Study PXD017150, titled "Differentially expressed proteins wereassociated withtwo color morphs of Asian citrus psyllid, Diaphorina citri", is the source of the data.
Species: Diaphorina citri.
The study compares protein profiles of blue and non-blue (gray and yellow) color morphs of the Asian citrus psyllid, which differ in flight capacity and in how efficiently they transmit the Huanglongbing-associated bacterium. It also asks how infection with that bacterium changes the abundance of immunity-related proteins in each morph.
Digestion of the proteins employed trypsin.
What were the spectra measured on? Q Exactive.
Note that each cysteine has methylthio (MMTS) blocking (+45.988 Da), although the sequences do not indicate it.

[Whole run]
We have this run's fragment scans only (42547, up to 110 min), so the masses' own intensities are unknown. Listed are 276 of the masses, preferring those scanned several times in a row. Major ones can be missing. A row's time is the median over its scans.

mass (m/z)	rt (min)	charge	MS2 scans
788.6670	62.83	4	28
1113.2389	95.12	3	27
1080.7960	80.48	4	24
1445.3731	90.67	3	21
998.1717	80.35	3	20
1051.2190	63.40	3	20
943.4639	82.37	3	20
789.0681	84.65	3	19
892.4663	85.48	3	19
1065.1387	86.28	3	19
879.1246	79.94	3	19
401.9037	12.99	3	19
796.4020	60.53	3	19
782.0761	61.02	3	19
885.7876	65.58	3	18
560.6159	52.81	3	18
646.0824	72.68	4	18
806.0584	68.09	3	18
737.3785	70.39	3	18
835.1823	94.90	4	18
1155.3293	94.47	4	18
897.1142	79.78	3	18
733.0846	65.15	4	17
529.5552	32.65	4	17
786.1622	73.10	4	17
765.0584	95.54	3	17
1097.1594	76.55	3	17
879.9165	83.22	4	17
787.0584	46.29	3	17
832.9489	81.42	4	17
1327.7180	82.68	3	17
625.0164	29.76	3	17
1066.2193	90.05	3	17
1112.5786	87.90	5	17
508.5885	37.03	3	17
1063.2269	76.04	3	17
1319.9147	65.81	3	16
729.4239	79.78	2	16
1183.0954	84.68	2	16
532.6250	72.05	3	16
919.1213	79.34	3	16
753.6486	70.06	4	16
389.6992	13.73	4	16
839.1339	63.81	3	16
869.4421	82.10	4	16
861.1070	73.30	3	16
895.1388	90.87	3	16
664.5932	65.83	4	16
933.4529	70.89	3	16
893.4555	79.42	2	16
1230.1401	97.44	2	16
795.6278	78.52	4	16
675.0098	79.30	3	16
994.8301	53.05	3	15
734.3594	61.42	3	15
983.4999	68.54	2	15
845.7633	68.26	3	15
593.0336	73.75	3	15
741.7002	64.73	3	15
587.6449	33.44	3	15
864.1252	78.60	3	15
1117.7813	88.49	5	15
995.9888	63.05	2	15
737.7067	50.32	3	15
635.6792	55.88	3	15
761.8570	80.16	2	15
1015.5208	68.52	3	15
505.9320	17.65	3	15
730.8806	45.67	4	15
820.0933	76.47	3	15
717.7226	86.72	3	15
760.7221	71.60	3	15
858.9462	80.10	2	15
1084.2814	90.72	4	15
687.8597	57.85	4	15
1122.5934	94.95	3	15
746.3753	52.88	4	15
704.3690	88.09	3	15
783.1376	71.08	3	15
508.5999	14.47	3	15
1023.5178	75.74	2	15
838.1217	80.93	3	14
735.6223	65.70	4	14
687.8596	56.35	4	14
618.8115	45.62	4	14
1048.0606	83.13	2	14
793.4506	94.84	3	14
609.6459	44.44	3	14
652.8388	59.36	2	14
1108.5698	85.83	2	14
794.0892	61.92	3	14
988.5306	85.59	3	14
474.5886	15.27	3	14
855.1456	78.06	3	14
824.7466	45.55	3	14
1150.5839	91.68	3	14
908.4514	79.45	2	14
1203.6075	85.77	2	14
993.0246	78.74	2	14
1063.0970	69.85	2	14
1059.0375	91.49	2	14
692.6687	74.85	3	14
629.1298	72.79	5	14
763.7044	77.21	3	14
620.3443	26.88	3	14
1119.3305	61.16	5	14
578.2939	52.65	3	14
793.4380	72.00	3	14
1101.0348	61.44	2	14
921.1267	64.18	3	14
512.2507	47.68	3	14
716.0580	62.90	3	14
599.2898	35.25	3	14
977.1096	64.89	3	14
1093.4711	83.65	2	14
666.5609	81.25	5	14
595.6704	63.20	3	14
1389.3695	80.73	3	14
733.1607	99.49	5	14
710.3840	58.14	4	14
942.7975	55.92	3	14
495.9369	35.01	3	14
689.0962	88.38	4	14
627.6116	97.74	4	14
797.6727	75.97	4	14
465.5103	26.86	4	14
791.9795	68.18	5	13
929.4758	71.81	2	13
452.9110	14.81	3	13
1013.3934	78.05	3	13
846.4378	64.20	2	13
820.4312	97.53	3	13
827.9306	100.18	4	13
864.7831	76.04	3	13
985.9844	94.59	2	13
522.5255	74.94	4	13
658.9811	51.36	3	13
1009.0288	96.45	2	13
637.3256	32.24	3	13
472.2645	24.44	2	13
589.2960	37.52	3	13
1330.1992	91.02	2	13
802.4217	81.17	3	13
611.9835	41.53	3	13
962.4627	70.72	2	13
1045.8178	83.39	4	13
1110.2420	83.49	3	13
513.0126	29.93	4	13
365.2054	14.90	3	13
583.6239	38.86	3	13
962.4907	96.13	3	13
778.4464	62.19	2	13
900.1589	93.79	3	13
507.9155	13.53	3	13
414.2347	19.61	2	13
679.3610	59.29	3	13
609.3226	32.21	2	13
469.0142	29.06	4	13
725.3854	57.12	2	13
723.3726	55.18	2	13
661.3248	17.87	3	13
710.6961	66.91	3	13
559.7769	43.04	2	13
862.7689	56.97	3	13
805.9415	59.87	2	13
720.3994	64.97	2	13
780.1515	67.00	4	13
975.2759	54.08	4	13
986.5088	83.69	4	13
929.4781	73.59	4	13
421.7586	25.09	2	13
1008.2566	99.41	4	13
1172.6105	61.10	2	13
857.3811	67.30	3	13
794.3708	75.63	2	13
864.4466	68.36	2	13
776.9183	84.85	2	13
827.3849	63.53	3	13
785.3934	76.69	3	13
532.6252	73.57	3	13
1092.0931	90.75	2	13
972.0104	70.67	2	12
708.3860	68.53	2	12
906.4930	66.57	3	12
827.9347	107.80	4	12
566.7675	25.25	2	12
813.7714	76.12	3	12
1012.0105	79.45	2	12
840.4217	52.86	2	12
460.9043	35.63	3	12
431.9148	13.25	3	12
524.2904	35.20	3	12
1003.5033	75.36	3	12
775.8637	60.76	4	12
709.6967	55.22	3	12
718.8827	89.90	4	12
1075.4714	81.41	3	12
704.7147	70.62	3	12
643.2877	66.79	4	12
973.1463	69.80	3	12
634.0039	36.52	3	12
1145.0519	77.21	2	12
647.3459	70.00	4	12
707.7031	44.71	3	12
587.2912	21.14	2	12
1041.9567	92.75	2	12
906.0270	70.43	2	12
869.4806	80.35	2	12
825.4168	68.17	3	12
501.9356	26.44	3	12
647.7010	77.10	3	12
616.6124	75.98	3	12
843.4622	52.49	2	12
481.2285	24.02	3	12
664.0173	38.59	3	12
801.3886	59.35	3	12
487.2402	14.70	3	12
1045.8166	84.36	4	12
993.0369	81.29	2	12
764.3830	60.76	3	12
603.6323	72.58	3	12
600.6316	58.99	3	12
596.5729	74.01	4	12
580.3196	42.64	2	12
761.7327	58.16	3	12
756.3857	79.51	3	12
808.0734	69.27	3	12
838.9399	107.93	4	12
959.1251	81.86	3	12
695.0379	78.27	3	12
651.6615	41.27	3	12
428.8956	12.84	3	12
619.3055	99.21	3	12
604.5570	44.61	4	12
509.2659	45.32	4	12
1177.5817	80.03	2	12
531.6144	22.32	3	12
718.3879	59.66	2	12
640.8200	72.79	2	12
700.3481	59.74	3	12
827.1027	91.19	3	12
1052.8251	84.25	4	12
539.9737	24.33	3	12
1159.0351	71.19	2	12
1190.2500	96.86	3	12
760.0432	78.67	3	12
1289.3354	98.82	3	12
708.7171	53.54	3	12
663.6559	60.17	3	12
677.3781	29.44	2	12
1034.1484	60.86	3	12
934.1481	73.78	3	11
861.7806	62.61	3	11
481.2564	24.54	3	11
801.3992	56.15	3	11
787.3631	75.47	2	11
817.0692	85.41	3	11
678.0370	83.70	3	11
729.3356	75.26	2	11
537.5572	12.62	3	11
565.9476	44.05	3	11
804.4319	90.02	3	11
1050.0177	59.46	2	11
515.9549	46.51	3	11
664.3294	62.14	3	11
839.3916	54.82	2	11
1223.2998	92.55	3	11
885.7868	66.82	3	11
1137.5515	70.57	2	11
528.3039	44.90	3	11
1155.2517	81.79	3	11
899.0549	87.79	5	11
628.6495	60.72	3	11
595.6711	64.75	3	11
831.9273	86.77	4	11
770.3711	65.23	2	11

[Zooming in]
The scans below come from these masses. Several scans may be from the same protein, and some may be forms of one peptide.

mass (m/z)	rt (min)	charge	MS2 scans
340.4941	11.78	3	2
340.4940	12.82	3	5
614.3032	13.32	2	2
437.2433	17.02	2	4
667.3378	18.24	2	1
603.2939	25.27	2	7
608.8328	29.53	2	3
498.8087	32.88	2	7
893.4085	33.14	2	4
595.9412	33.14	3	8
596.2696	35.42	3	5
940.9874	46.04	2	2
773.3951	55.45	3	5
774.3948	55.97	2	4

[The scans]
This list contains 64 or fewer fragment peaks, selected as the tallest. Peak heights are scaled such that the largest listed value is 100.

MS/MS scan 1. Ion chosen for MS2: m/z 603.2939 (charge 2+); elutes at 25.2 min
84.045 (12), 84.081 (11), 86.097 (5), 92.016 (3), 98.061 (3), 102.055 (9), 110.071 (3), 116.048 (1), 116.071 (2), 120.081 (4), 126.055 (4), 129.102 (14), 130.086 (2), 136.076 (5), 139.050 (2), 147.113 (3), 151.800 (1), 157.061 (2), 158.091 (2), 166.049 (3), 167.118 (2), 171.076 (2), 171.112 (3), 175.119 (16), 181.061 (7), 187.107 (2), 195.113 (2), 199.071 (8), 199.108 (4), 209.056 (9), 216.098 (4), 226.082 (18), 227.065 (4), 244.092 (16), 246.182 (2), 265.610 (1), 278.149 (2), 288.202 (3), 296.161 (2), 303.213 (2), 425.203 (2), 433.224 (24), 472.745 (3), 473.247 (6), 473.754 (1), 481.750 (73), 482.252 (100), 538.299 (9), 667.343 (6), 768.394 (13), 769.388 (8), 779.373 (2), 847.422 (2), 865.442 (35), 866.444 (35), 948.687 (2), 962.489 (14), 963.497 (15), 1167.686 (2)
Suggested sequence: ENPPTESYLR
Chance of being right: 0.99
Peak labels:
84.045 12 imm. E-H2O
84.081 11 ?
86.097 5 imm. L/I
92.016 3 ?
98.061 3 ?
102.055 9 a1
110.071 3 ?
116.048 1 ?
116.071 2 ?
120.081 4 ?
126.055 4 ?
129.102 14 ?
130.086 2 ?
136.076 5 imm. Y
139.050 2 ?
147.113 3 ?
151.800 1 ?
157.061 2 ?
158.091 2 y1-NH3
166.049 3 ?
167.118 2 int PP-CO
171.076 2 ?
171.112 3 int PT-CO
175.119 16 y1
181.061 7 ?
187.107 2 ?
195.113 2 int PP
199.071 8 ?
199.108 4 int PT
209.056 9 ?
216.098 4 a2
226.082 18 b2-H2O
227.065 4 b2-NH3
244.092 16 b2
246.182 2 ?
265.610 1 ?
278.149 2 int PPT-H2O
288.202 3 y2
296.161 2 int PPT
303.213 2 ?
425.203 2 int PPTE
433.224 24 y7++
472.745 3 y8-H2O++
473.247 6 ?
473.754 1 ?
481.750 73 y8++
482.252 100 ?
538.299 9 y4
667.343 6 y5
768.394 13 y6
769.388 8 ?
779.373 2 ?
847.422 2 y7-H2O
865.442 35 y7
866.444 35 y7 isotope
948.687 2 ?
962.489 14 y8
963.497 15 y8 isotope
1167.686 2 ?

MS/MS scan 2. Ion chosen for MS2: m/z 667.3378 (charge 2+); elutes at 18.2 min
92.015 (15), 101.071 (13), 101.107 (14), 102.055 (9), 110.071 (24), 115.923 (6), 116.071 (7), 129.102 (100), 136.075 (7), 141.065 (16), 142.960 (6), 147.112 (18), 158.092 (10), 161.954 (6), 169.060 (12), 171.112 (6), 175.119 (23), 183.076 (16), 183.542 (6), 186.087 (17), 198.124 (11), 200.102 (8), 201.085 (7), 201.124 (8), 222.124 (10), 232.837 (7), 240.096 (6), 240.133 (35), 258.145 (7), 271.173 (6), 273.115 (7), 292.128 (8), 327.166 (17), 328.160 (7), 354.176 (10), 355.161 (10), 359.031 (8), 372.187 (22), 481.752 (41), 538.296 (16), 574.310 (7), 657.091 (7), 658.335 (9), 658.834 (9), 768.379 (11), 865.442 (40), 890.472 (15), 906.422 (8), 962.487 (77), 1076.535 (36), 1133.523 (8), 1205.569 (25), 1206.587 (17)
Compared with scan 1, the neutral mass is about 128.09 Da heavier. The peaks in common include scan 1's y1, y4, y6, y7, y8 and y8++. Shifted by that mass: scan 1's b2 to 372.187 (b3 here).
Suggested sequence: KENPPTESYLR
Chance of being right: 0.90
Peak labels:
92.015 15 ?
101.071 13 ?
101.107 14 a1
102.055 9 imm. E
110.071 24 ?
115.923 6 ?
116.071 7 ?
129.102 100 ?
136.075 7 imm. Y
141.065 16 ?
142.960 6 ?
147.112 18 ?
158.092 10 y1-NH3
161.954 6 ?
169.060 12 ?
171.112 6 ?
175.119 23 y1
183.076 16 ?
183.542 6 ?
186.087 17 ?
198.124 11 ?
200.102 8 ?
201.085 7 ?
201.124 8 ?
222.124 10 ?
232.837 7 ?
240.096 6 ?
240.133 35 b2-H2O
258.145 7 b2
271.173 6 y2-NH3
273.115 7 ?
292.128 8 ?
327.166 17 ?
328.160 7 ?
354.176 10 b3-H2O
355.161 10 b3-NH3
359.031 8 ?
372.187 22 b3
481.752 41 y8++
538.296 16 y4
574.310 7 ?
657.091 7 ?
658.335 9 parent-H2O++
658.834 9 parent-NH3++
768.379 11 y6
865.442 40 y7
890.472 15 ?
906.422 8 ?
962.487 77 y8
1076.535 36 y9
1133.523 8 ?
1205.569 25 y10
1206.587 17 ?

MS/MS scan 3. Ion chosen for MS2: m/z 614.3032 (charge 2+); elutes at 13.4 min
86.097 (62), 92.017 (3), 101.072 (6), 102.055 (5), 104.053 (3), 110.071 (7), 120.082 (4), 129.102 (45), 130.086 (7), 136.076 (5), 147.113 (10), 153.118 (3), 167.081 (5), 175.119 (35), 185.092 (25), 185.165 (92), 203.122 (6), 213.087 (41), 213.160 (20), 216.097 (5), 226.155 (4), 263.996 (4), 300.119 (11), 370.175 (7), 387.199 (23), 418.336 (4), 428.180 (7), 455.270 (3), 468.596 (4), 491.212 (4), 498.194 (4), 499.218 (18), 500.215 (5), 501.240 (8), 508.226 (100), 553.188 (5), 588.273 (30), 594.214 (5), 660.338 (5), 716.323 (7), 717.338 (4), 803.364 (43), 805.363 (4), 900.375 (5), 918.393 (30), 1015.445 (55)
Suggested sequence: VIPDSQSNPN[+0.9840]R
Chance of being right: 0.95
Peak labels:
86.097 62 imm. L/I
92.017 3 ?
101.072 6 imm. Q
102.055 5 ?
104.053 3 ?
110.071 7 ?
120.082 4 ?
129.102 45 ?
130.086 7 ?
136.076 5 ?
147.113 10 ?
153.118 3 ?
167.081 5 ?
175.119 35 y1
185.092 25 int PD-CO
185.165 92 a2
203.122 6 ?
213.087 41 int PD
213.160 20 b2
216.097 5 int SQ
226.155 4 ?
263.996 4 ?
300.119 11 int PDS
370.175 7 y3-NH3
387.199 23 y3
418.336 4 ?
428.180 7 int PDSQ
455.270 3 ?
468.596 4 ?
491.212 4 ?
498.194 4 ?
499.218 18 y9-H2O++
500.215 5 ?
501.240 8 y4
508.226 100 y9++
553.188 5 ?
588.273 30 y5
594.214 5 ?
660.338 5 ?
716.323 7 ?
717.338 4 ?
803.364 43 y7
805.363 4 ?
900.375 5 y8-H2O
918.393 30 y8
1015.445 55 y9

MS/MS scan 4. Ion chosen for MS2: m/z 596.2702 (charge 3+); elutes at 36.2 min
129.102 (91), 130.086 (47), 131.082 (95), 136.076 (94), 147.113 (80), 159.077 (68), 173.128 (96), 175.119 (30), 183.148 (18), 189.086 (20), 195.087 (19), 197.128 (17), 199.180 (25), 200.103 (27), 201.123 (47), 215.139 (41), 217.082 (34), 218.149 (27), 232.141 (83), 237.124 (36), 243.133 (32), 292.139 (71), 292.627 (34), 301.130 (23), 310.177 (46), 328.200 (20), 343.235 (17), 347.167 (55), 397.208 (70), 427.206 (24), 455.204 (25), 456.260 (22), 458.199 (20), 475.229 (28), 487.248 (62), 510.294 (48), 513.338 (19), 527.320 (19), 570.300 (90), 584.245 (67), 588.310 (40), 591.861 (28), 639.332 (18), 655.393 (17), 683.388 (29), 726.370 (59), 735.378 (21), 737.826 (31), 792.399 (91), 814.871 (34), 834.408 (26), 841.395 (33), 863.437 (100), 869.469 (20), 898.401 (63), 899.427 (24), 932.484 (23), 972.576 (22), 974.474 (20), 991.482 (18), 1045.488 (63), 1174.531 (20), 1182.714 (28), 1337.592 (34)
Suggested sequence: ASPGHYEFGN[+0.9840]SELSYK
Chance of being right: 0.99
Peak labels:
129.102 91 y1-H2O
130.086 47 y1-NH3
131.082 95 a2
136.076 94 imm. Y
147.113 80 y1
159.077 68 b2
173.128 96 ?
175.119 30 ?
183.148 18 ?
189.086 20 ?
195.087 19 ?
197.128 17 ?
199.180 25 ?
200.103 27 ?
201.123 47 ?
215.139 41 ?
217.082 34 ?
218.149 27 ?
232.141 83 ?
237.124 36 ?
243.133 32 ?
292.139 71 int PGH
292.627 34 ?
301.130 23 ?
310.177 46 y2
328.200 20 ?
343.235 17 ?
347.167 55 ?
397.208 70 y3
427.206 24 ?
455.204 25 int PGHY
456.260 22 ?
458.199 20 ?
475.229 28 ?
487.248 62 ?
510.294 48 y4
513.338 19 ?
527.320 19 ?
570.300 90 ?
584.245 67 int PGHYE
588.310 40 ?
591.861 28 ?
639.332 18 y5
655.393 17 ?
683.388 29 ?
726.370 59 y6
735.378 21 ?
737.826 31 y12++
792.399 91 ?
814.871 34 y14++
834.408 26 ?
841.395 33 y7
863.437 100 ?
869.469 20 ?
898.401 63 ?
899.427 24 ?
932.484 23 ?
972.576 22 ?
974.474 20 ?
991.482 18 ?
1045.488 63 y9
1174.531 20 y10
1182.714 28 ?
1337.592 34 y11

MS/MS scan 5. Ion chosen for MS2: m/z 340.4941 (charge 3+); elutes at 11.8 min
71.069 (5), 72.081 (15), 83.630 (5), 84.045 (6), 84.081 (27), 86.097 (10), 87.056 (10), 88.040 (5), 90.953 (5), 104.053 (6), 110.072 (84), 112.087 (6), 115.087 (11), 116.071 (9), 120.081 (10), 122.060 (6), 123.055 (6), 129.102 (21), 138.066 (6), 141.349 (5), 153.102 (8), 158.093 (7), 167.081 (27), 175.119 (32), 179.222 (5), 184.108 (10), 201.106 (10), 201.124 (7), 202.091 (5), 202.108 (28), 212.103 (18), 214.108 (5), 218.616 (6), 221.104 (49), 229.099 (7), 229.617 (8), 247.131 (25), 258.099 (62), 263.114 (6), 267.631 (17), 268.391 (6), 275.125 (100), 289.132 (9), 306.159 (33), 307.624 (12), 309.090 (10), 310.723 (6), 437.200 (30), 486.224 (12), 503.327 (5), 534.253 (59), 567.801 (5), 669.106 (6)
Suggested sequence: HHPNPMMR
Chance of being right: 0.99
Peak labels:
71.069 5 ?
72.081 15 ?
83.630 5 ?
84.045 6 ?
84.081 27 ?
86.097 10 ?
87.056 10 imm. N
88.040 5 ?
90.953 5 ?
104.053 6 imm. M
110.072 84 imm. H
112.087 6 imm. R-NH3
115.087 11 ?
116.071 9 ?
120.081 10 ?
122.060 6 ?
123.055 6 ?
129.102 21 ?
138.066 6 b2++
141.349 5 ?
153.102 8 ?
158.093 7 y1-NH3
167.081 27 ?
175.119 32 y1
179.222 5 ?
184.108 10 int PN-CO
201.106 10 int PM-CO
201.124 7 ?
202.091 5 ?
202.108 28 ?
212.103 18 int PN
214.108 5 ?
218.616 6 ?
221.104 49 ?
229.099 7 int PM
229.617 8 ?
247.131 25 a2
258.099 62 ?
263.114 6 ?
267.631 17 y4++
268.391 6 ?
275.125 100 b2
289.132 9 y2-NH3
306.159 33 y2
307.624 12 ?
309.090 10 ?
310.723 6 ?
437.200 30 y3
486.224 12 b4
503.327 5 ?
534.253 59 y4
567.801 5 ?
669.106 6 ?

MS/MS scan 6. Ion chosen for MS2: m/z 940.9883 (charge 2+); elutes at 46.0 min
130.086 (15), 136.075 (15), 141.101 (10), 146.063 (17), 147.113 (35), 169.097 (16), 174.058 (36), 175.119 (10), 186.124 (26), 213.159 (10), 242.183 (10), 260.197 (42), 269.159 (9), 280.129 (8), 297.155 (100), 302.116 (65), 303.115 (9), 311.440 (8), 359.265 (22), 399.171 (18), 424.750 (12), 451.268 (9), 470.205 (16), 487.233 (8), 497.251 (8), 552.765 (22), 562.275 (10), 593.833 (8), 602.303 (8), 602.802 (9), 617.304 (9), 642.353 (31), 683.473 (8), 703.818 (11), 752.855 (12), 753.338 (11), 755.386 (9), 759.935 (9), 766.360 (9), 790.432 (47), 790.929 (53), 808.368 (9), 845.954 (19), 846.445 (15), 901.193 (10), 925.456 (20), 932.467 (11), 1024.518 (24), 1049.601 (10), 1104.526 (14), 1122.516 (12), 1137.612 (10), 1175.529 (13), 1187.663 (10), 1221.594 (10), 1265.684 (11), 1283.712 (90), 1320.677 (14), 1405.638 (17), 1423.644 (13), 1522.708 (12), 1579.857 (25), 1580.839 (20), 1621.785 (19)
Suggested sequence: [+42.0106]-MQPAQPHQNTFTVVIK
Chance of being right: 0.99
Peak labels:
130.086 15 y1-NH3
136.075 15 ?
141.101 10 int PA-CO
146.063 17 a1
147.113 35 y1
169.097 16 int PA
174.058 36 b1
175.119 10 ?
186.124 26 ?
213.159 10 int VI
242.183 10 ?
260.197 42 y2
269.159 9 ?
280.129 8 ?
297.155 100 int QPA
302.116 65 b2
303.115 9 ?
311.440 8 ?
359.265 22 y3
399.171 18 b3
424.750 12 ?
451.268 9 ?
470.205 16 b4
487.233 8 ?
497.251 8 ?
552.765 22 ?
562.275 10 ?
593.833 8 y10++
602.303 8 ?
602.802 9 ?
617.304 9 ?
642.353 31 y11++
683.473 8 ?
703.818 11 b12-NH3++
752.855 12 b13-H2O++
753.338 11 b13-NH3++
755.386 9 ?
759.935 9 ?
766.360 9 ?
790.432 47 y14++
790.929 53 y14++ isotope
808.368 9 ?
845.954 19 y15-NH3++
846.445 15 ?
901.193 10 ?
925.456 20 ?
932.467 11 parent-NH3++
1024.518 24 ?
1049.601 10 y9
1104.526 14 ?
1122.516 12 ?
1137.612 10 ?
1175.529 13 b10
1187.663 10 ?
1221.594 10 ?
1265.684 11 ?
1283.712 90 y11
1320.677 14 ?
1405.638 17 b12-H2O
1423.644 13 b12
1522.708 12 b13
1579.857 25 y14
1580.839 20 ?
1621.785 19 b14

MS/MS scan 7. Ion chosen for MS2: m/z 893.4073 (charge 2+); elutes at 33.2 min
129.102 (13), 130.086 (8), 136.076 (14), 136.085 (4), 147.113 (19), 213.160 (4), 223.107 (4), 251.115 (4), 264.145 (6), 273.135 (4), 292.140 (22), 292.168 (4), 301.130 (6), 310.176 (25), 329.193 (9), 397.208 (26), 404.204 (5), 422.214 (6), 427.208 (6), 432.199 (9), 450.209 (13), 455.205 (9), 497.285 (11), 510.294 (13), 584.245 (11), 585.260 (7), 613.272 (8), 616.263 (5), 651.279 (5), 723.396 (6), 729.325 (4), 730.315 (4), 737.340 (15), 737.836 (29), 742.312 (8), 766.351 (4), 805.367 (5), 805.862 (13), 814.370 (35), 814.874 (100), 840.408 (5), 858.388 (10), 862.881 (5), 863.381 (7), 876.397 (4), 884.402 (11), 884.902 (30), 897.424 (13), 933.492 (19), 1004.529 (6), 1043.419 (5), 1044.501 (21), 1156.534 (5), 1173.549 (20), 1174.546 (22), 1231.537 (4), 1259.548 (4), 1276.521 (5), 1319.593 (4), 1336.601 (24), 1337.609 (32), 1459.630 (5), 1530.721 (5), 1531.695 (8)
Relative to scan 4, the neutral mass is about 0.99 Da lighter. Recurring here: scan 4's y1, y2, y3 and y4. Shifted by that mass, divided by the ion's charge: scan 4's y7 to 840.408, y9 to 1044.501, y10 to 1173.549, y11 to 1336.601, y12++ to 737.340.
Suggested sequence: ASPGHYEFGNSELSYK
Chance of being right: 0.99
Peak labels:
129.102 13 y1-H2O
130.086 8 y1-NH3
136.076 14 imm. Y
136.085 4 ?
147.113 19 y1
213.160 4 ?
223.107 4 ?
251.115 4 ?
264.145 6 ?
273.135 4 int HY-CO
292.140 22 int PGH
292.168 4 y2-H2O
301.130 6 int HY
310.176 25 y2
329.193 9 ?
397.208 26 y3
404.204 5 ?
422.214 6 a5
427.208 6 ?
432.199 9 b5-H2O
450.209 13 b5
455.205 9 int PGHY
497.285 11 ?
510.294 13 y4
584.245 11 int PGHYE
585.260 7 ?
613.272 8 b6
616.263 5 ?
651.279 5 ?
723.396 6 ?
729.325 4 ?
730.315 4 b14-NH3++
737.340 15 y12++
737.836 29 ?
742.312 8 b7
766.351 4 ?
805.367 5 y14-H2O++
805.862 13 y14-NH3++
814.370 35 y14++
814.874 100 ?
840.408 5 y7
858.388 10 ?
862.881 5 ?
863.381 7 ?
876.397 4 ?
884.402 11 parent-H2O++
884.902 30 parent-NH3++
897.424 13 y8
933.492 19 ?
1004.529 6 ?
1043.419 5 b10-NH3
1044.501 21 y9
1156.534 5 ?
1173.549 20 y10
1174.546 22 y10 isotope
1231.537 4 ?
1259.548 4 ?
1276.521 5 b12
1319.593 4 y11-NH3
1336.601 24 y11
1337.609 32 y11 isotope
1459.630 5 b14-NH3
1530.721 5 ?
1531.695 8 ?

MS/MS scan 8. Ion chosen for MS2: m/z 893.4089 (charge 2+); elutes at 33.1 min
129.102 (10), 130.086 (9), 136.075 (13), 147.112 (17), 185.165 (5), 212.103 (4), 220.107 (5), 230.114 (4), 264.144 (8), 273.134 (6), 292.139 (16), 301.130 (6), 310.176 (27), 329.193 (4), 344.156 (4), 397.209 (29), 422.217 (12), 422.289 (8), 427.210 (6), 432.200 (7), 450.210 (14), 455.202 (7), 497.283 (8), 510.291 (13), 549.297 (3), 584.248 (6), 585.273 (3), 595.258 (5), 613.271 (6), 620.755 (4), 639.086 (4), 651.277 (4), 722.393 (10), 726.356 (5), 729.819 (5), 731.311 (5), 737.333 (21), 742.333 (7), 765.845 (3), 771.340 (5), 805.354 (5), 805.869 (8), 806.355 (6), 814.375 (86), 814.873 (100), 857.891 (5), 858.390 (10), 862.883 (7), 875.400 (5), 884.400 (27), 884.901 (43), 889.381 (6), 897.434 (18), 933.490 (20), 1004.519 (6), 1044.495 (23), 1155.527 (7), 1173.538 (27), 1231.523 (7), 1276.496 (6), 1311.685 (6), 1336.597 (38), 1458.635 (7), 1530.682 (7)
The same precursor as scan 7 and at about the same time. The peaks in common include that scan's y3, y4, y8, y9, y10, y11, y12++ and y14++.
Suggested sequence: ASPGHYEFGNSELSYK
Chance of being right: 0.99
Peak labels:
129.102 10 y1-H2O
130.086 9 y1-NH3
136.075 13 imm. Y
147.112 17 y1
185.165 5 ?
212.103 4 ?
220.107 5 ?
230.114 4 ?
264.144 8 ?
273.134 6 int HY-CO
292.139 16 int PGH
301.130 6 int HY
310.176 27 y2
329.193 4 ?
344.156 4 ?
397.209 29 y3
422.217 12 ?
422.289 8 ?
427.210 6 ?
432.200 7 b5-H2O
450.210 14 b5
455.202 7 int PGHY
497.283 8 ?
510.291 13 y4
549.297 3 ?
584.248 6 int PGHYE
585.273 3 a6
595.258 5 b6-H2O
613.271 6 b6
620.755 4 ?
639.086 4 ?
651.277 4 ?
722.393 10 ?
726.356 5 ?
729.819 5 b14-H2O++
731.311 5 int PGHYEF
737.333 21 y12++
742.333 7 ?
765.845 3 y13++
771.340 5 ?
805.354 5 ?
805.869 8 ?
806.355 6 ?
814.375 86 y14++
814.873 100 y14++ isotope
857.891 5 y15++
858.390 10 y15++ isotope
862.883 7 ?
875.400 5 ?
884.400 27 parent-H2O++
884.901 43 parent-NH3++
889.381 6 b8
897.434 18 y8
933.490 20 ?
1004.519 6 ?
1044.495 23 y9
1155.527 7 y10-H2O
1173.538 27 y10
1231.523 7 ?
1276.496 6 ?
1311.685 6 ?
1336.597 38 y11
1458.635 7 b14-H2O
1530.682 7 y13

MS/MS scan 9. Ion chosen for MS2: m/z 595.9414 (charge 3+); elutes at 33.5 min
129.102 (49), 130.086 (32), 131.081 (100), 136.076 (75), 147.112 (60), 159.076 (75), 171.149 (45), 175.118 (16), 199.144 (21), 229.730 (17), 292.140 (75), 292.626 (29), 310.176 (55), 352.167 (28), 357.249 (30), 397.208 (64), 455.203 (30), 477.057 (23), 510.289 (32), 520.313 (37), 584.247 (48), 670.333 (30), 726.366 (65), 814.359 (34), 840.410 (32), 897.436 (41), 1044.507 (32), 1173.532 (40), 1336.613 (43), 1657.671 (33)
The same neutral mass as scan 8, in a different charge state and at about the same time. Shared peaks include scan 8's y2, y3, y4, y8, y9, y10, y11 and y14++.
Suggested sequence: ASPGHYEFGNSELSYK
Chance of being right: 0.99
Peak labels:
129.102 49 y1-H2O
130.086 32 y1-NH3
131.081 100 a2
136.076 75 imm. Y
147.112 60 y1
159.076 75 b2
171.149 45 ?
175.118 16 ?
199.144 21 ?
229.730 17 ?
292.140 75 int PGH
292.626 29 ?
310.176 55 y2
352.167 28 ?
357.249 30 ?
397.208 64 y3
455.203 30 int PGHY
477.057 23 ?
510.289 32 y4
520.313 37 ?
584.247 48 int PGHYE
670.333 30 ?
726.366 65 y6
814.359 34 y14++
840.410 32 y7
897.436 41 y8
1044.507 32 y9
1173.532 40 y10
1336.613 43 y11
1657.671 33 ?

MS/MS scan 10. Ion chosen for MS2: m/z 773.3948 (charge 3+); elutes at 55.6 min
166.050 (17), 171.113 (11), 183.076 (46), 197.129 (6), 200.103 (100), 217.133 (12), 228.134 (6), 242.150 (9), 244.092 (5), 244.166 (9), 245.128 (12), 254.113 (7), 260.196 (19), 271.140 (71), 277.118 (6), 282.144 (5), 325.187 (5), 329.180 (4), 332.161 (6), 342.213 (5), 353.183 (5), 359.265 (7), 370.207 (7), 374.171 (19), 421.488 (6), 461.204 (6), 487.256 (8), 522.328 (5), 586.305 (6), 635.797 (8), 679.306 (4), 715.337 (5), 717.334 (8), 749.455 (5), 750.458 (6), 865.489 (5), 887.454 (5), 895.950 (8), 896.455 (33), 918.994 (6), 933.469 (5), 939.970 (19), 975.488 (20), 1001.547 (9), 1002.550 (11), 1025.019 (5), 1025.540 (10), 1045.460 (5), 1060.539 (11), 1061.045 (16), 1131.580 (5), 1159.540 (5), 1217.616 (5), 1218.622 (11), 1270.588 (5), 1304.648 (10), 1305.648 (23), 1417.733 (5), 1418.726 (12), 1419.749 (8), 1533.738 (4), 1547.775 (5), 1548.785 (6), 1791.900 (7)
Suggested sequence: AQAVASPFELSSEHDLNYVIK
Chance of being right: 0.99
Peak labels:
166.050 17 ?
171.113 11 int AV
183.076 46 b2-NH3
197.129 6 ?
200.103 100 b2
217.133 12 int PF-CO
228.134 6 int LN
242.150 9 int AVA
244.092 5 ?
244.166 9 ?
245.128 12 int PF
254.113 7 b3-NH3
260.196 19 y2
271.140 71 b3
277.118 6 int FE
282.144 5 ?
325.187 5 ?
329.180 4 int AVAS
332.161 6 int SPF
342.213 5 a4
353.183 5 b4-NH3
359.265 7 y3
370.207 7 b4
374.171 19 int PFE
421.488 6 ?
461.204 6 int SPFE
487.256 8 int PFEL
522.328 5 y4
586.305 6 ?
635.797 8 ?
679.306 4 ?
715.337 5 ?
717.334 8 ?
749.455 5 y6
750.458 6 ?
865.489 5 ?
887.454 5 ?
895.950 8 y15++
896.455 33 ?
918.994 6 ?
933.469 5 ?
939.970 19 ?
975.488 20 ?
1001.547 9 y8
1002.550 11 y8 isotope
1025.019 5 ?
1025.540 10 ?
1045.460 5 ?
1060.539 11 ?
1061.045 16 ?
1131.580 5 ?
1159.540 5 ?
1217.616 5 y10
1218.622 11 ?
1270.588 5 ?
1304.648 10 y11
1305.648 23 ?
1417.733 5 y12
1418.726 12 ?
1419.749 8 ?
1533.738 4 ?
1547.775 5 ?
1548.785 6 ?
1791.900 7 ?

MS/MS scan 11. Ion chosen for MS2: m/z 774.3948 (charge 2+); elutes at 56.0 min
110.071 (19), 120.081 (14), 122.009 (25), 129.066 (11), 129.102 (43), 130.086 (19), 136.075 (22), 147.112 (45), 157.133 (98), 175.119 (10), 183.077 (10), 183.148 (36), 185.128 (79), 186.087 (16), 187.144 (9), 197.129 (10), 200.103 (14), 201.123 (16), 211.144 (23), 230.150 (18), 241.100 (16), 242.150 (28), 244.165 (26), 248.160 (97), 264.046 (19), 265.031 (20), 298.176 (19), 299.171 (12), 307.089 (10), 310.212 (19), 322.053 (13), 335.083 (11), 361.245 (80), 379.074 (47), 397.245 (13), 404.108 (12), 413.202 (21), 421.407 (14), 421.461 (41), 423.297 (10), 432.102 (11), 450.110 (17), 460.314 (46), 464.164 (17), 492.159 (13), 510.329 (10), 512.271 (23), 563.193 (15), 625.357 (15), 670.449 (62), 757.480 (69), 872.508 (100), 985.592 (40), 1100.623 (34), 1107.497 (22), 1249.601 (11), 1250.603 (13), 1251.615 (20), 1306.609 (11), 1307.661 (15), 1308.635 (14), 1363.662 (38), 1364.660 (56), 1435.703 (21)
Suggested sequence: IAGGCDLDSPIVITK
Chance of being right: 0.99
Peak labels:
110.071 19 ?
120.081 14 ?
122.009 25 ?
129.066 11 int AG
129.102 43 y1-H2O
130.086 19 y1-NH3
136.075 22 ?
147.112 45 y1
157.133 98 a2
175.119 10 ?
183.077 10 ?
183.148 36 int PI-CO
185.128 79 b2
186.087 16 int AGG
187.144 9 ?
197.129 10 ?
200.103 14 ?
201.123 16 ?
211.144 23 int PI
230.150 18 y2-H2O
241.100 16 ?
242.150 28 b3
244.165 26 ?
248.160 97 y2
264.046 19 int GGC
265.031 20 int CD
298.176 19 int SPI
299.171 12 b4
307.089 10 ?
310.212 19 int PIV
322.053 13 int GCD
335.083 11 int AGGC
361.245 80 y3
379.074 47 int GGCD
397.245 13 int SPIV
404.108 12 ?
413.202 21 int LDSP
421.407 14 ?
421.461 41 ?
423.297 10 int PIVI
432.102 11 ?
450.110 17 ?
460.314 46 y4
464.164 17 ?
492.159 13 ?
510.329 10 ?
512.271 23 ?
563.193 15 b6
625.357 15 ?
670.449 62 y6
757.480 69 y7
872.508 100 y8
985.592 40 y9
1100.623 34 y10
1107.497 22 ?
1249.601 11 ?
1250.603 13 ?
1251.615 20 ?
1306.609 11 ?
1307.661 15 ?
1308.635 14 ?
1363.662 38 y13
1364.660 56 y13 isotope
1435.703 21 ?

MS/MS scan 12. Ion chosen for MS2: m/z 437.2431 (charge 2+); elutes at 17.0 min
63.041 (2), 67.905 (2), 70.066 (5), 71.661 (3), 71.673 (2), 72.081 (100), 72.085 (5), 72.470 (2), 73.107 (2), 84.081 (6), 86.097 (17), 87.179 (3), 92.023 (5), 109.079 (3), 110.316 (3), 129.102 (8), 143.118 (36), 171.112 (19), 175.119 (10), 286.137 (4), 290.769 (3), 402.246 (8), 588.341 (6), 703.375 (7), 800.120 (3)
Suggested sequence: VADSVLNR
Chance of being right: 0.98
Peak labels:
63.041 2 ?
67.905 2 ?
70.066 5 ?
71.661 3 ?
71.673 2 ?
72.081 100 imm. V
72.085 5 ?
72.470 2 ?
73.107 2 ?
84.081 6 ?
86.097 17 imm. L/I
87.179 3 ?
92.023 5 ?
109.079 3 ?
110.316 3 ?
129.102 8 ?
143.118 36 a2
171.112 19 b2
175.119 10 y1
286.137 4 b3
290.769 3 ?
402.246 8 y3
588.341 6 y5
703.375 7 y6
800.120 3 ?

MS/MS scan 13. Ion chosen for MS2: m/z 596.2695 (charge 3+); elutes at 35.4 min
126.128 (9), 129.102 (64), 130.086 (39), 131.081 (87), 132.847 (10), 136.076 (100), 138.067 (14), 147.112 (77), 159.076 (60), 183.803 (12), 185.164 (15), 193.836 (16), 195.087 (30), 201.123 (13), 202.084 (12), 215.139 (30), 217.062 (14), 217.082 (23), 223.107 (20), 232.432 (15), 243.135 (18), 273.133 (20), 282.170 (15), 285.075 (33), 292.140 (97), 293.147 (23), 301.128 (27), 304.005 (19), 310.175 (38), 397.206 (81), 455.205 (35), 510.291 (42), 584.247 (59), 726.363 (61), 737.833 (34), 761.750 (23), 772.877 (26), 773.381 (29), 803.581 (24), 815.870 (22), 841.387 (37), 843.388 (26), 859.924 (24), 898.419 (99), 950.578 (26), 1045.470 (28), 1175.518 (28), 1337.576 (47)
Same precursor as scan 4. Recurring here: scan 4's y2, y3, y4, y6, y7, y9, y11 and y12++.
Suggested sequence: ASPGHYEFGN[+0.9840]SELSYK
Chance of being right: 0.99
Peak labels:
126.128 9 ?
129.102 64 y1-H2O
130.086 39 y1-NH3
131.081 87 a2
132.847 10 ?
136.076 100 imm. Y
138.067 14 ?
147.112 77 y1
159.076 60 b2
183.803 12 ?
185.164 15 ?
193.836 16 ?
195.087 30 int GH
201.123 13 int LS
202.084 12 ?
215.139 30 int EL-CO
217.062 14 ?
217.082 23 int SE
223.107 20 ?
232.432 15 ?
243.135 18 int EL
273.133 20 int HY-CO
282.170 15 ?
285.075 33 ?
292.140 97 int PGH
293.147 23 y2-NH3
301.128 27 int HY
304.005 19 ?
310.175 38 y2
397.206 81 y3
455.205 35 int PGHY
510.291 42 y4
584.247 59 int PGHYE
726.363 61 y6
737.833 34 y12++
761.750 23 ?
772.877 26 ?
773.381 29 ?
803.581 24 ?
815.870 22 ?
841.387 37 y7
843.388 26 ?
859.924 24 ?
898.419 99 y8
950.578 26 ?
1045.470 28 y9
1175.518 28 ?
1337.576 47 y11

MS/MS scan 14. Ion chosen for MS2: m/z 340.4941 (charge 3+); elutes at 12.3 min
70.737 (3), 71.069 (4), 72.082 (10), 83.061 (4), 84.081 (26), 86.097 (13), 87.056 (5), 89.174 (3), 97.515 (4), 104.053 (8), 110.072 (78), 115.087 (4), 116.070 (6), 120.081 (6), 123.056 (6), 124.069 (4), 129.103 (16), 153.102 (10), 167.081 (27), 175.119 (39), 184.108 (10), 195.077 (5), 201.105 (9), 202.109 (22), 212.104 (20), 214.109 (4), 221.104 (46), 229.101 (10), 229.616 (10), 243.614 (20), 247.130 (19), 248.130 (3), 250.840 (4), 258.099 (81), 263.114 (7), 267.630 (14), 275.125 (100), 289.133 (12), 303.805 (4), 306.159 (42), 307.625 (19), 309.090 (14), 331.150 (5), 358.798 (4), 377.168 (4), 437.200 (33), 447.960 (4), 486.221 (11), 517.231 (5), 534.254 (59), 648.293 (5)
The same precursor as scan 5. Recurring here: scan 5's b2, b4, y1, y2, y3, y4 and y4++.
Suggested sequence: HHPNPMMR
Chance of being right: 0.99
Peak labels:
70.737 3 ?
71.069 4 ?
72.082 10 ?
83.061 4 ?
84.081 26 ?
86.097 13 ?
87.056 5 imm. N
89.174 3 ?
97.515 4 ?
104.053 8 imm. M
110.072 78 imm. H
115.087 4 ?
116.070 6 ?
120.081 6 ?
123.056 6 ?
124.069 4 ?
129.103 16 ?
153.102 10 ?
167.081 27 ?
175.119 39 y1
184.108 10 int PN-CO
195.077 5 ?
201.105 9 int PM-CO
202.109 22 ?
212.104 20 int PN
214.109 4 ?
221.104 46 ?
229.101 10 int PM
229.616 10 ?
243.614 20 b4++
247.130 19 a2
248.130 3 ?
250.840 4 ?
258.099 81 ?
263.114 7 ?
267.630 14 y4++
275.125 100 b2
289.133 12 y2-NH3
303.805 4 ?
306.159 42 y2
307.625 19 ?
309.090 14 ?
331.150 5 ?
358.798 4 ?
377.168 4 ?
437.200 33 y3
447.960 4 ?
486.221 11 b4
517.231 5 y4-NH3
534.254 59 y4
648.293 5 y5

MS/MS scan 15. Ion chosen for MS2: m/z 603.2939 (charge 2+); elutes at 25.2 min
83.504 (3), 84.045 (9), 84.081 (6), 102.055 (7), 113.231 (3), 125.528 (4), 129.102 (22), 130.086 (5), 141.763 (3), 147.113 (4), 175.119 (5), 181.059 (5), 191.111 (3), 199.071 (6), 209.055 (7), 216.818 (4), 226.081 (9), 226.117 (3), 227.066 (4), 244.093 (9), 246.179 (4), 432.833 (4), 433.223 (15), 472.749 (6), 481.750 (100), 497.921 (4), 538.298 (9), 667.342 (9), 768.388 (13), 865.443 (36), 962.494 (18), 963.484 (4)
The same precursor as scan 1 and at about the same time. Recurring here: that scan's y1, y4, y5, y6, y7, y7++, y8 and y8++.
Suggested sequence: ENPPTESYLR
Chance of being right: 0.99
Peak labels:
83.504 3 ?
84.045 9 imm. E-H2O
84.081 6 ?
102.055 7 a1
113.231 3 ?
125.528 4 ?
129.102 22 ?
130.086 5 ?
141.763 3 ?
147.113 4 ?
175.119 5 y1
181.059 5 ?
191.111 3 ?
199.071 6 ?
209.055 7 ?
216.818 4 ?
226.081 9 b2-H2O
226.117 3 ?
227.066 4 b2-NH3
244.093 9 b2
246.179 4 ?
432.833 4 ?
433.223 15 y7++
472.749 6 y8-H2O++
481.750 100 y8++
497.921 4 ?
538.298 9 y4
667.342 9 y5
768.388 13 y6
865.443 36 y7
962.494 18 y8
963.484 4 ?

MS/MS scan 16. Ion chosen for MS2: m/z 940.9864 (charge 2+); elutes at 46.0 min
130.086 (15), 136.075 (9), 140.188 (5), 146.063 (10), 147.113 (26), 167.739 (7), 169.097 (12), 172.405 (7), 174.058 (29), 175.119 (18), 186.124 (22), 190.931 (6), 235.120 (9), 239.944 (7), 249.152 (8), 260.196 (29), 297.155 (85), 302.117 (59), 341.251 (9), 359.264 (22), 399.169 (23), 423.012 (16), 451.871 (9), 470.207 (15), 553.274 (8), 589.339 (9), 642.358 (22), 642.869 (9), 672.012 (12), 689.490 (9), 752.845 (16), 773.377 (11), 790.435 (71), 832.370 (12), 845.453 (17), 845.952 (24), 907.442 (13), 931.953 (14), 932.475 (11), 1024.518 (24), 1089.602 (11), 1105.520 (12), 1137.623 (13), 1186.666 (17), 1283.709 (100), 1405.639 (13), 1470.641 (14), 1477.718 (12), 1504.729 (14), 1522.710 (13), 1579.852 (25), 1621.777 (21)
The same precursor as scan 6 and at about the same time. Shared peaks include that scan's b14, y1, y2, y3, y11, y11++, y14 and y14++.
Suggested sequence: [+42.0106]-MQPAQPHQNTFTVVIK
Chance of being right: 0.99
Peak labels:
130.086 15 y1-NH3
136.075 9 ?
140.188 5 ?
146.063 10 a1
147.113 26 y1
167.739 7 ?
169.097 12 int PA
172.405 7 ?
174.058 29 b1
175.119 18 ?
186.124 22 ?
190.931 6 ?
235.120 9 int PH
239.944 7 ?
249.152 8 ?
260.196 29 y2
297.155 85 int QPA
302.117 59 b2
341.251 9 y3-H2O
359.264 22 y3
399.169 23 b3
423.012 16 ?
451.871 9 ?
470.207 15 b4
553.274 8 ?
589.339 9 ?
642.358 22 y11++
642.869 9 ?
672.012 12 ?
689.490 9 ?
752.845 16 b13-H2O++
773.377 11 ?
790.435 71 y14++
832.370 12 b7
845.453 17 y15-H2O++
845.952 24 y15-NH3++
907.442 13 ?
931.953 14 ?
932.475 11 parent-NH3++
1024.518 24 ?
1089.602 11 ?
1105.520 12 ?
1137.623 13 ?
1186.666 17 y10
1283.709 100 y11
1405.639 13 b12-H2O
1470.641 14 ?
1477.718 12 ?
1504.729 14 ?
1522.710 13 b13
1579.852 25 y14
1621.777 21 b14

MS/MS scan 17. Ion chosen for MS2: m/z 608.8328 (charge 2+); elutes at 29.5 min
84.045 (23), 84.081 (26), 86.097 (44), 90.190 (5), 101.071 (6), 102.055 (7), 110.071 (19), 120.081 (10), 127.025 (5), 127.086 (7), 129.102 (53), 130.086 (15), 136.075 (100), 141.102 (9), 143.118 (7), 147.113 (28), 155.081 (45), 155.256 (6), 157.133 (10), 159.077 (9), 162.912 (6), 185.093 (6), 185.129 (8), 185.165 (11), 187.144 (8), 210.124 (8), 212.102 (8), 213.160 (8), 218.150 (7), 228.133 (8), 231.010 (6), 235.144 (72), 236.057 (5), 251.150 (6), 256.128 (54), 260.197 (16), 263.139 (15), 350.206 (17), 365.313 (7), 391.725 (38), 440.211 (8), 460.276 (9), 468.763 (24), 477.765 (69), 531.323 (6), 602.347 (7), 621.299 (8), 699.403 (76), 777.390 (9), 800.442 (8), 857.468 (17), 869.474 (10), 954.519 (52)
Suggested sequence: VYPGTPAAAELK
Chance of being right: 0.99
Peak labels:
84.045 23 imm. E-H2O
84.081 26 imm. K-NH3
86.097 44 imm. L/I
90.190 5 ?
101.071 6 ?
102.055 7 imm. E
110.071 19 ?
120.081 10 ?
127.025 5 ?
127.086 7 int PG-CO
129.102 53 y1-H2O
130.086 15 y1-NH3
136.075 100 imm. Y
141.102 9 ?
143.118 7 ?
147.113 28 y1
155.081 45 int PG
155.256 6 ?
157.133 10 ?
159.077 9 int GT
162.912 6 ?
185.093 6 ?
185.129 8 ?
185.165 11 ?
187.144 8 ?
210.124 8 ?
212.102 8 ?
213.160 8 ?
218.150 7 ?
228.133 8 ?
231.010 6 ?
235.144 72 a2
236.057 5 ?
251.150 6 ?
256.128 54 int PGT
260.197 16 y2
263.139 15 b2
350.206 17 y7++
365.313 7 ?
391.725 38 y8-H2O++
440.211 8 int PAAAE
460.276 9 y4
468.763 24 y10-H2O++
477.765 69 y10++
531.323 6 ?
602.347 7 y6
621.299 8 ?
699.403 76 y7
777.390 9 ?
800.442 8 y8
857.468 17 y9
869.474 10 ?
954.519 52 y10

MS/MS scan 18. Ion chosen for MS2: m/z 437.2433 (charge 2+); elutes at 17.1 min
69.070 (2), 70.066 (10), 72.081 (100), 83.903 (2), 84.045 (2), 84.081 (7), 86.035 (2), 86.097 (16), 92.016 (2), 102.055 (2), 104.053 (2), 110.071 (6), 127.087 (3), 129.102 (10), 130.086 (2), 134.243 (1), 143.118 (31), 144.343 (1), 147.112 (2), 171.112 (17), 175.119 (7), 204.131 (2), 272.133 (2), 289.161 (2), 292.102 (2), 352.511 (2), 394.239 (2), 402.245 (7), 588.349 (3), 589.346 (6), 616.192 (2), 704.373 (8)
Same precursor as scan 12 and at about the same time. Shared peaks include that scan's b2, y1, y3 and y5.
Suggested sequence: VADSVLNR
Chance of being right: 0.98
Peak labels:
69.070 2 ?
70.066 10 ?
72.081 100 imm. V
83.903 2 ?
84.045 2 ?
84.081 7 ?
86.035 2 ?
86.097 16 imm. L/I
92.016 2 ?
102.055 2 ?
104.053 2 ?
110.071 6 ?
127.087 3 ?
129.102 10 ?
130.086 2 ?
134.243 1 ?
143.118 31 a2
144.343 1 ?
147.112 2 ?
171.112 17 b2
175.119 7 y1
204.131 2 ?
272.133 2 y2-NH3
289.161 2 y2
292.102 2 ?
352.511 2 ?
394.239 2 ?
402.245 7 y3
588.349 3 y5
589.346 6 ?
616.192 2 ?
704.373 8 ?

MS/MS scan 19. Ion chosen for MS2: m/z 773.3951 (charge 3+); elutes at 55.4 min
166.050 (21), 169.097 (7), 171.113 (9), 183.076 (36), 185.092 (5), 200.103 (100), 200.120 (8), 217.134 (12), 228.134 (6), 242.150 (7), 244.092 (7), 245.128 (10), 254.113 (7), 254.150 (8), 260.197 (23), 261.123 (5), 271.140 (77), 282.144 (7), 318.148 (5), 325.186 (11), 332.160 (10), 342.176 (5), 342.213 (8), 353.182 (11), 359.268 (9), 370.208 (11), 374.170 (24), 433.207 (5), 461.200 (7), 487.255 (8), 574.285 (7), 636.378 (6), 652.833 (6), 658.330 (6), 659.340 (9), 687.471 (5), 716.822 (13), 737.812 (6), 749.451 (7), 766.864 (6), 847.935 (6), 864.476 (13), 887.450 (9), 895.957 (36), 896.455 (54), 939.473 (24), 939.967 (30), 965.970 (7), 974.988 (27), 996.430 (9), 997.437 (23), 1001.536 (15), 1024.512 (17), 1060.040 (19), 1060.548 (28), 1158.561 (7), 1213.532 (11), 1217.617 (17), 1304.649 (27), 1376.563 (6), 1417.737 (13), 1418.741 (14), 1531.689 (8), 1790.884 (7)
Same precursor as scan 10 and at about the same time. Shared peaks include that scan's y2, y3, y6, y8, y10, y11, y12 and y15++.
Suggested sequence: AQAVASPFELSSEHDLNYVIK
Chance of being right: 0.99
Peak labels:
166.050 21 ?
169.097 7 ?
171.113 9 int AV
183.076 36 b2-NH3
185.092 5 int SP
200.103 100 b2
200.120 8 ?
217.134 12 int PF-CO
228.134 6 int LN
242.150 7 int AVA
244.092 7 ?
245.128 10 int PF
254.113 7 b3-NH3
254.150 8 ?
260.197 23 y2
261.123 5 ?
271.140 77 b3
282.144 7 ?
318.148 5 ?
325.186 11 ?
332.160 10 int SPF
342.176 5 ?
342.213 8 a4
353.182 11 b4-NH3
359.268 9 y3
370.208 11 b4
374.170 24 int PFE
433.207 5 ?
461.200 7 int SPFE
487.255 8 int PFEL
574.285 7 int PFELS
636.378 6 y5
652.833 6 y11++
658.330 6 ?
659.340 9 ?
687.471 5 ?
716.822 13 ?
737.812 6 ?
749.451 7 y6
766.864 6 ?
847.935 6 ?
864.476 13 y7
887.450 9 y15-NH3++
895.957 36 y15++
896.455 54 y15++ isotope
939.473 24 y16++
939.967 30 y16++ isotope
965.970 7 y17-H2O++
974.988 27 y17++
996.430 9 ?
997.437 23 ?
1001.536 15 y8
1024.512 17 y18++
1060.040 19 y19++
1060.548 28 y19++ isotope
1158.561 7 ?
1213.532 11 ?
1217.617 17 y10
1304.649 27 y11
1376.563 6 ?
1417.737 13 y12
1418.741 14 y12 isotope
1531.689 8 ?
1790.884 7 y15

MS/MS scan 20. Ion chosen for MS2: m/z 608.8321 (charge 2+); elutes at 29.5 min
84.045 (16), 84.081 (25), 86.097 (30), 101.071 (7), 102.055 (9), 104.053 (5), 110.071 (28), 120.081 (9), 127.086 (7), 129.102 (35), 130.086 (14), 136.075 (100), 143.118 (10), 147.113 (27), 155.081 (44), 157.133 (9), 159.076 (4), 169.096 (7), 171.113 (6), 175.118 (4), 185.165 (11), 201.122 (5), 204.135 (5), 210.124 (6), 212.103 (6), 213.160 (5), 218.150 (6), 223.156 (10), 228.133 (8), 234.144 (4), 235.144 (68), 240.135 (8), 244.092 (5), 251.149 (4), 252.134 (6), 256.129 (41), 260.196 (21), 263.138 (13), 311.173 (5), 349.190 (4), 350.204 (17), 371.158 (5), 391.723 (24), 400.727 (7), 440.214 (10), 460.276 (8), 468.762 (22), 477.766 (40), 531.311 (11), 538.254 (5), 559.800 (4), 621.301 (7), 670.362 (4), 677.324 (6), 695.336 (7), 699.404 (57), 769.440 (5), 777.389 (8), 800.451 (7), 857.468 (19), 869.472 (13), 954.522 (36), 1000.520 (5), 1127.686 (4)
Same precursor as scan 17 and at about the same time. The peaks in common include that scan's y2, y4, y7, y7++, y8, y9, y10 and y10++.
Suggested sequence: VYPGTPAAAELK
Chance of being right: 0.99
Peak labels:
84.045 16 imm. E-H2O
84.081 25 imm. K-NH3
86.097 30 imm. L/I
101.071 7 ?
102.055 9 imm. E
104.053 5 ?
110.071 28 ?
120.081 9 ?
127.086 7 int PG-CO
129.102 35 y1-H2O
130.086 14 y1-NH3
136.075 100 imm. Y
143.118 10 ?
147.113 27 y1
155.081 44 int PG
157.133 9 ?
159.076 4 int GT
169.096 7 int PA
171.113 6 ?
175.118 4 ?
185.165 11 ?
201.122 5 ?
204.135 5 ?
210.124 6 ?
212.103 6 ?
213.160 5 ?
218.150 6 ?
223.156 10 ?
228.133 8 ?
234.144 4 ?
235.144 68 a2
240.135 8 int PAA
244.092 5 ?
251.149 4 ?
252.134 6 ?
256.129 41 int PGT
260.196 21 y2
263.138 13 b2
311.173 5 int PAAA
349.190 4 ?
350.204 17 y7++
371.158 5 ?
391.723 24 y8-H2O++
400.727 7 y8++
440.214 10 int PAAAE
460.276 8 y4
468.762 22 y10-H2O++
477.766 40 y10++
531.311 11 y5
538.254 5 ?
559.800 4 ?
621.301 7 ?
670.362 4 ?
677.324 6 ?
695.336 7 ?
699.404 57 y7
769.440 5 ?
777.389 8 ?
800.451 7 y8
857.468 19 y9
869.472 13 ?
954.522 36 y10
1000.520 5 ?
1127.686 4 ?

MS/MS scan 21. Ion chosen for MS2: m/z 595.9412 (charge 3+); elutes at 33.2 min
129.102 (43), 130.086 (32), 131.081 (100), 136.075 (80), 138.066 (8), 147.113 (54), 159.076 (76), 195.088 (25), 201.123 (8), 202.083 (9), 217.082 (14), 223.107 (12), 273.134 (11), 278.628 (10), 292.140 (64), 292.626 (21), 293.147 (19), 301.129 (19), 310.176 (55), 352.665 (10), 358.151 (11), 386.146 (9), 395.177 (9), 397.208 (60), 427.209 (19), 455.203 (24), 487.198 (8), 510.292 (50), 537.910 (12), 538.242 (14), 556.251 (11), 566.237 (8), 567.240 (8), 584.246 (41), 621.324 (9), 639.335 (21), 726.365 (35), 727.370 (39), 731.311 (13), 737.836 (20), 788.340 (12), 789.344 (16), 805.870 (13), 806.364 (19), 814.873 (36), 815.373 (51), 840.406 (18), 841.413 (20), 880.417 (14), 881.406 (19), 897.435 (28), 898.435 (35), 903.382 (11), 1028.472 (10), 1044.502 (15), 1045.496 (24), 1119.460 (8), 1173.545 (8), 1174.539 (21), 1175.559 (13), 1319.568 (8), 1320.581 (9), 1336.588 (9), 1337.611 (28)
Same precursor as scan 9 and at about the same time. Recurring here: scan 9's y2, y3, y4, y6, y7, y8, y9 and y10.
Suggested sequence: ASPGHYEFGNSELSYK
Chance of being right: 0.99
Peak labels:
129.102 43 y1-H2O
130.086 32 y1-NH3
131.081 100 a2
136.075 80 imm. Y
138.066 8 ?
147.113 54 y1
159.076 76 b2
195.088 25 int GH
201.123 8 int LS
202.083 9 int NS
217.082 14 int SE
223.107 12 ?
273.134 11 int HY-CO
278.628 10 ?
292.140 64 int PGH
292.626 21 ?
293.147 19 y2-NH3
301.129 19 int HY
310.176 55 y2
352.665 10 ?
358.151 11 int GHY
386.146 9 ?
395.177 9 ?
397.208 60 y3
427.209 19 ?
455.203 24 int PGHY
487.198 8 ?
510.292 50 y4
537.910 12 ?
538.242 14 ?
556.251 11 ?
566.237 8 ?
567.240 8 ?
584.246 41 int PGHYE
621.324 9 y5-H2O
639.335 21 y5
726.365 35 y6
727.370 39 ?
731.311 13 int PGHYEF
737.836 20 ?
788.340 12 ?
789.344 16 ?
805.870 13 ?
806.364 19 ?
814.873 36 ?
815.373 51 ?
840.406 18 y7
841.413 20 ?
880.417 14 ?
881.406 19 ?
897.435 28 y8
898.435 35 ?
903.382 11 ?
1028.472 10 ?
1044.502 15 y9
1045.496 24 ?
1119.460 8 ?
1173.545 8 y10
1174.539 21 ?
1175.559 13 ?
1319.568 8 y11-NH3
1320.581 9 y11-NH3 isotope
1336.588 9 ?
1337.611 28 ?

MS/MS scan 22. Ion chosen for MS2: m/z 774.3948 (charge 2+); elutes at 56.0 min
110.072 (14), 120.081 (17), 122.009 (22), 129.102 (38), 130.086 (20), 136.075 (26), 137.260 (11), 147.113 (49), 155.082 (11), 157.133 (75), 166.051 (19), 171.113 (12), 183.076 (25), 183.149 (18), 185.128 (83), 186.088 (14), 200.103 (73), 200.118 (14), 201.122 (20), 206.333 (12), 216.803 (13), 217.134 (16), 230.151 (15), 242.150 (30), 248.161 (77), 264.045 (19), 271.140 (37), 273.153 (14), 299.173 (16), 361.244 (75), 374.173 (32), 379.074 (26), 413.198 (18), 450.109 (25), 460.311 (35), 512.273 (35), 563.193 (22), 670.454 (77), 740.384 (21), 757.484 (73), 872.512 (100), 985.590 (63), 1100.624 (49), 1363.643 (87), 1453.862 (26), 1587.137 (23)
Same precursor as scan 11 and at about the same time. Shared peaks include that scan's y3, y4, y6, y7, y8, y9, y10 and y13.
Suggested sequence: IAGGCDLDSPIVITK
Chance of being right: 0.99
Peak labels:
110.072 14 ?
120.081 17 ?
122.009 22 ?
129.102 38 y1-H2O
130.086 20 y1-NH3
136.075 26 ?
137.260 11 ?
147.113 49 y1
155.082 11 ?
157.133 75 a2
166.051 19 ?
171.113 12 ?
183.076 25 ?
183.149 18 ?
185.128 83 b2
186.088 14 int AGG
200.103 73 ?
200.118 14 ?
201.122 20 ?
206.333 12 ?
216.803 13 ?
217.134 16 ?
230.151 15 y2-H2O
242.150 30 b3
248.161 77 y2
264.045 19 int GGC
271.140 37 ?
273.153 14 ?
299.173 16 b4
361.244 75 y3
374.173 32 ?
379.074 26 int GGCD
413.198 18 ?
450.109 25 ?
460.311 35 y4
512.273 35 ?
563.193 22 b6
670.454 77 y6
740.384 21 ?
757.484 73 y7
872.512 100 y8
985.590 63 y9
1100.624 49 y10
1363.643 87 y13
1453.862 26 ?
1587.137 23 ?

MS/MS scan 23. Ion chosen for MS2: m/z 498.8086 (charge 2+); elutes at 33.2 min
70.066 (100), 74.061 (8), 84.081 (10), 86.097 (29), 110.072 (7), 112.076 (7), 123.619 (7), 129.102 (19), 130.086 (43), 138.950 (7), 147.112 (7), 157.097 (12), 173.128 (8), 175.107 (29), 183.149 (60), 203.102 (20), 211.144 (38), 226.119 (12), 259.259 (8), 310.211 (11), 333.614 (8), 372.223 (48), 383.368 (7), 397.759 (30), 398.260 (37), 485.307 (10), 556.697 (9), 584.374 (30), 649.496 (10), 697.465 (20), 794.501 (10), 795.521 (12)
Suggested sequence: TTPLVLPGAK
Chance of being right: 0.99
Peak labels:
70.066 100 imm. P
74.061 8 a1
84.081 10 imm. K-NH3
86.097 29 imm. L/I
110.072 7 ?
112.076 7 ?
123.619 7 ?
129.102 19 y1-H2O
130.086 43 y1-NH3
138.950 7 ?
147.112 7 y1
157.097 12 ?
173.128 8 ?
175.107 29 a2
183.149 60 int PL-CO
203.102 20 b2
211.144 38 int PL
226.119 12 int PGA
259.259 8 ?
310.211 11 int PLV
333.614 8 ?
372.223 48 y4
383.368 7 ?
397.759 30 y8++
398.260 37 ?
485.307 10 y5
556.697 9 ?
584.374 30 y6
649.496 10 ?
697.465 20 y7
794.501 10 ?
795.521 12 ?

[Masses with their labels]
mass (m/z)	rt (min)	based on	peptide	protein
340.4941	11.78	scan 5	HHPNPMMR	PDZ and LIM domain protein 3 isoform X1 (A0A1S3DG36)
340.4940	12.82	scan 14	HHPNPMMR	PDZ and LIM domain protein 3 isoform X1 (A0A1S3DG36)
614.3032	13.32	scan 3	VIPDSQSNPN[+0.9840]R	PDZ and LIM domain protein 3 isoform X1 (A0A1S3DG36)
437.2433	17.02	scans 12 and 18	VADSVLNR	PDZ and LIM domain protein 3 isoform X1 (A0A1S3DG36)
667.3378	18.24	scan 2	KENPPTESYLR	PDZ and LIM domain protein 3 isoform X1 (A0A1S3DG36)
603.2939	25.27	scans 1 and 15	ENPPTESYLR	PDZ and LIM domain protein 3 isoform X1 (A0A1S3DG36)
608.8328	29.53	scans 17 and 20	VYPGTPAAAELK	PDZ and LIM domain protein 3 isoform X1 (A0A1S3DG36)
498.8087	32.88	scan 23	TTPLVLPGAK	PDZ and LIM domain protein 3 isoform X1 (A0A1S3DG36)
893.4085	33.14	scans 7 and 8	ASPGHYEFGNSELSYK	PDZ and LIM domain protein 3 isoform X1 (A0A1S3DG36)
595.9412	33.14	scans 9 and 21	ASPGHYEFGNSELSYK	PDZ and LIM domain protein 3 isoform X1 (A0A1S3DG36)
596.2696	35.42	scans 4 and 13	ASPGHYEFGN[+0.9840]SELSYK	PDZ and LIM domain protein 3 isoform X1 (A0A1S3DG36)
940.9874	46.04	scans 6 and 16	[+42.0106]-MQPAQPHQNTFTVVIK	PDZ and LIM domain protein 3 isoform X1 (A0A1S3DG36)
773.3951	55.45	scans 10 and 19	AQAVASPFELSSEHDLNYVIK	PDZ and LIM domain protein 3 isoform X1 (A0A1S3DG36)
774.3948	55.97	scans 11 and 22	IAGGCDLDSPIVITK	PDZ and LIM domain protein 3 isoform X1 (A0A1S3DG36)

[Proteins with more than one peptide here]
- Scans 1, 2, 3, 4, 5, 6, 7, 8, 9, 10, 11, 12, 13, 14, 15, 16, 17, 18, 19, 20, 21, 22 and 23: 11 peptides of PDZ and LIM domain protein 3 isoform X1 (LOC103517780, A0A1S3DG36). These scans cover residues 2-17, 29-55, 146-166, 172-181, 184-218 and 221-239 of its 388 residues.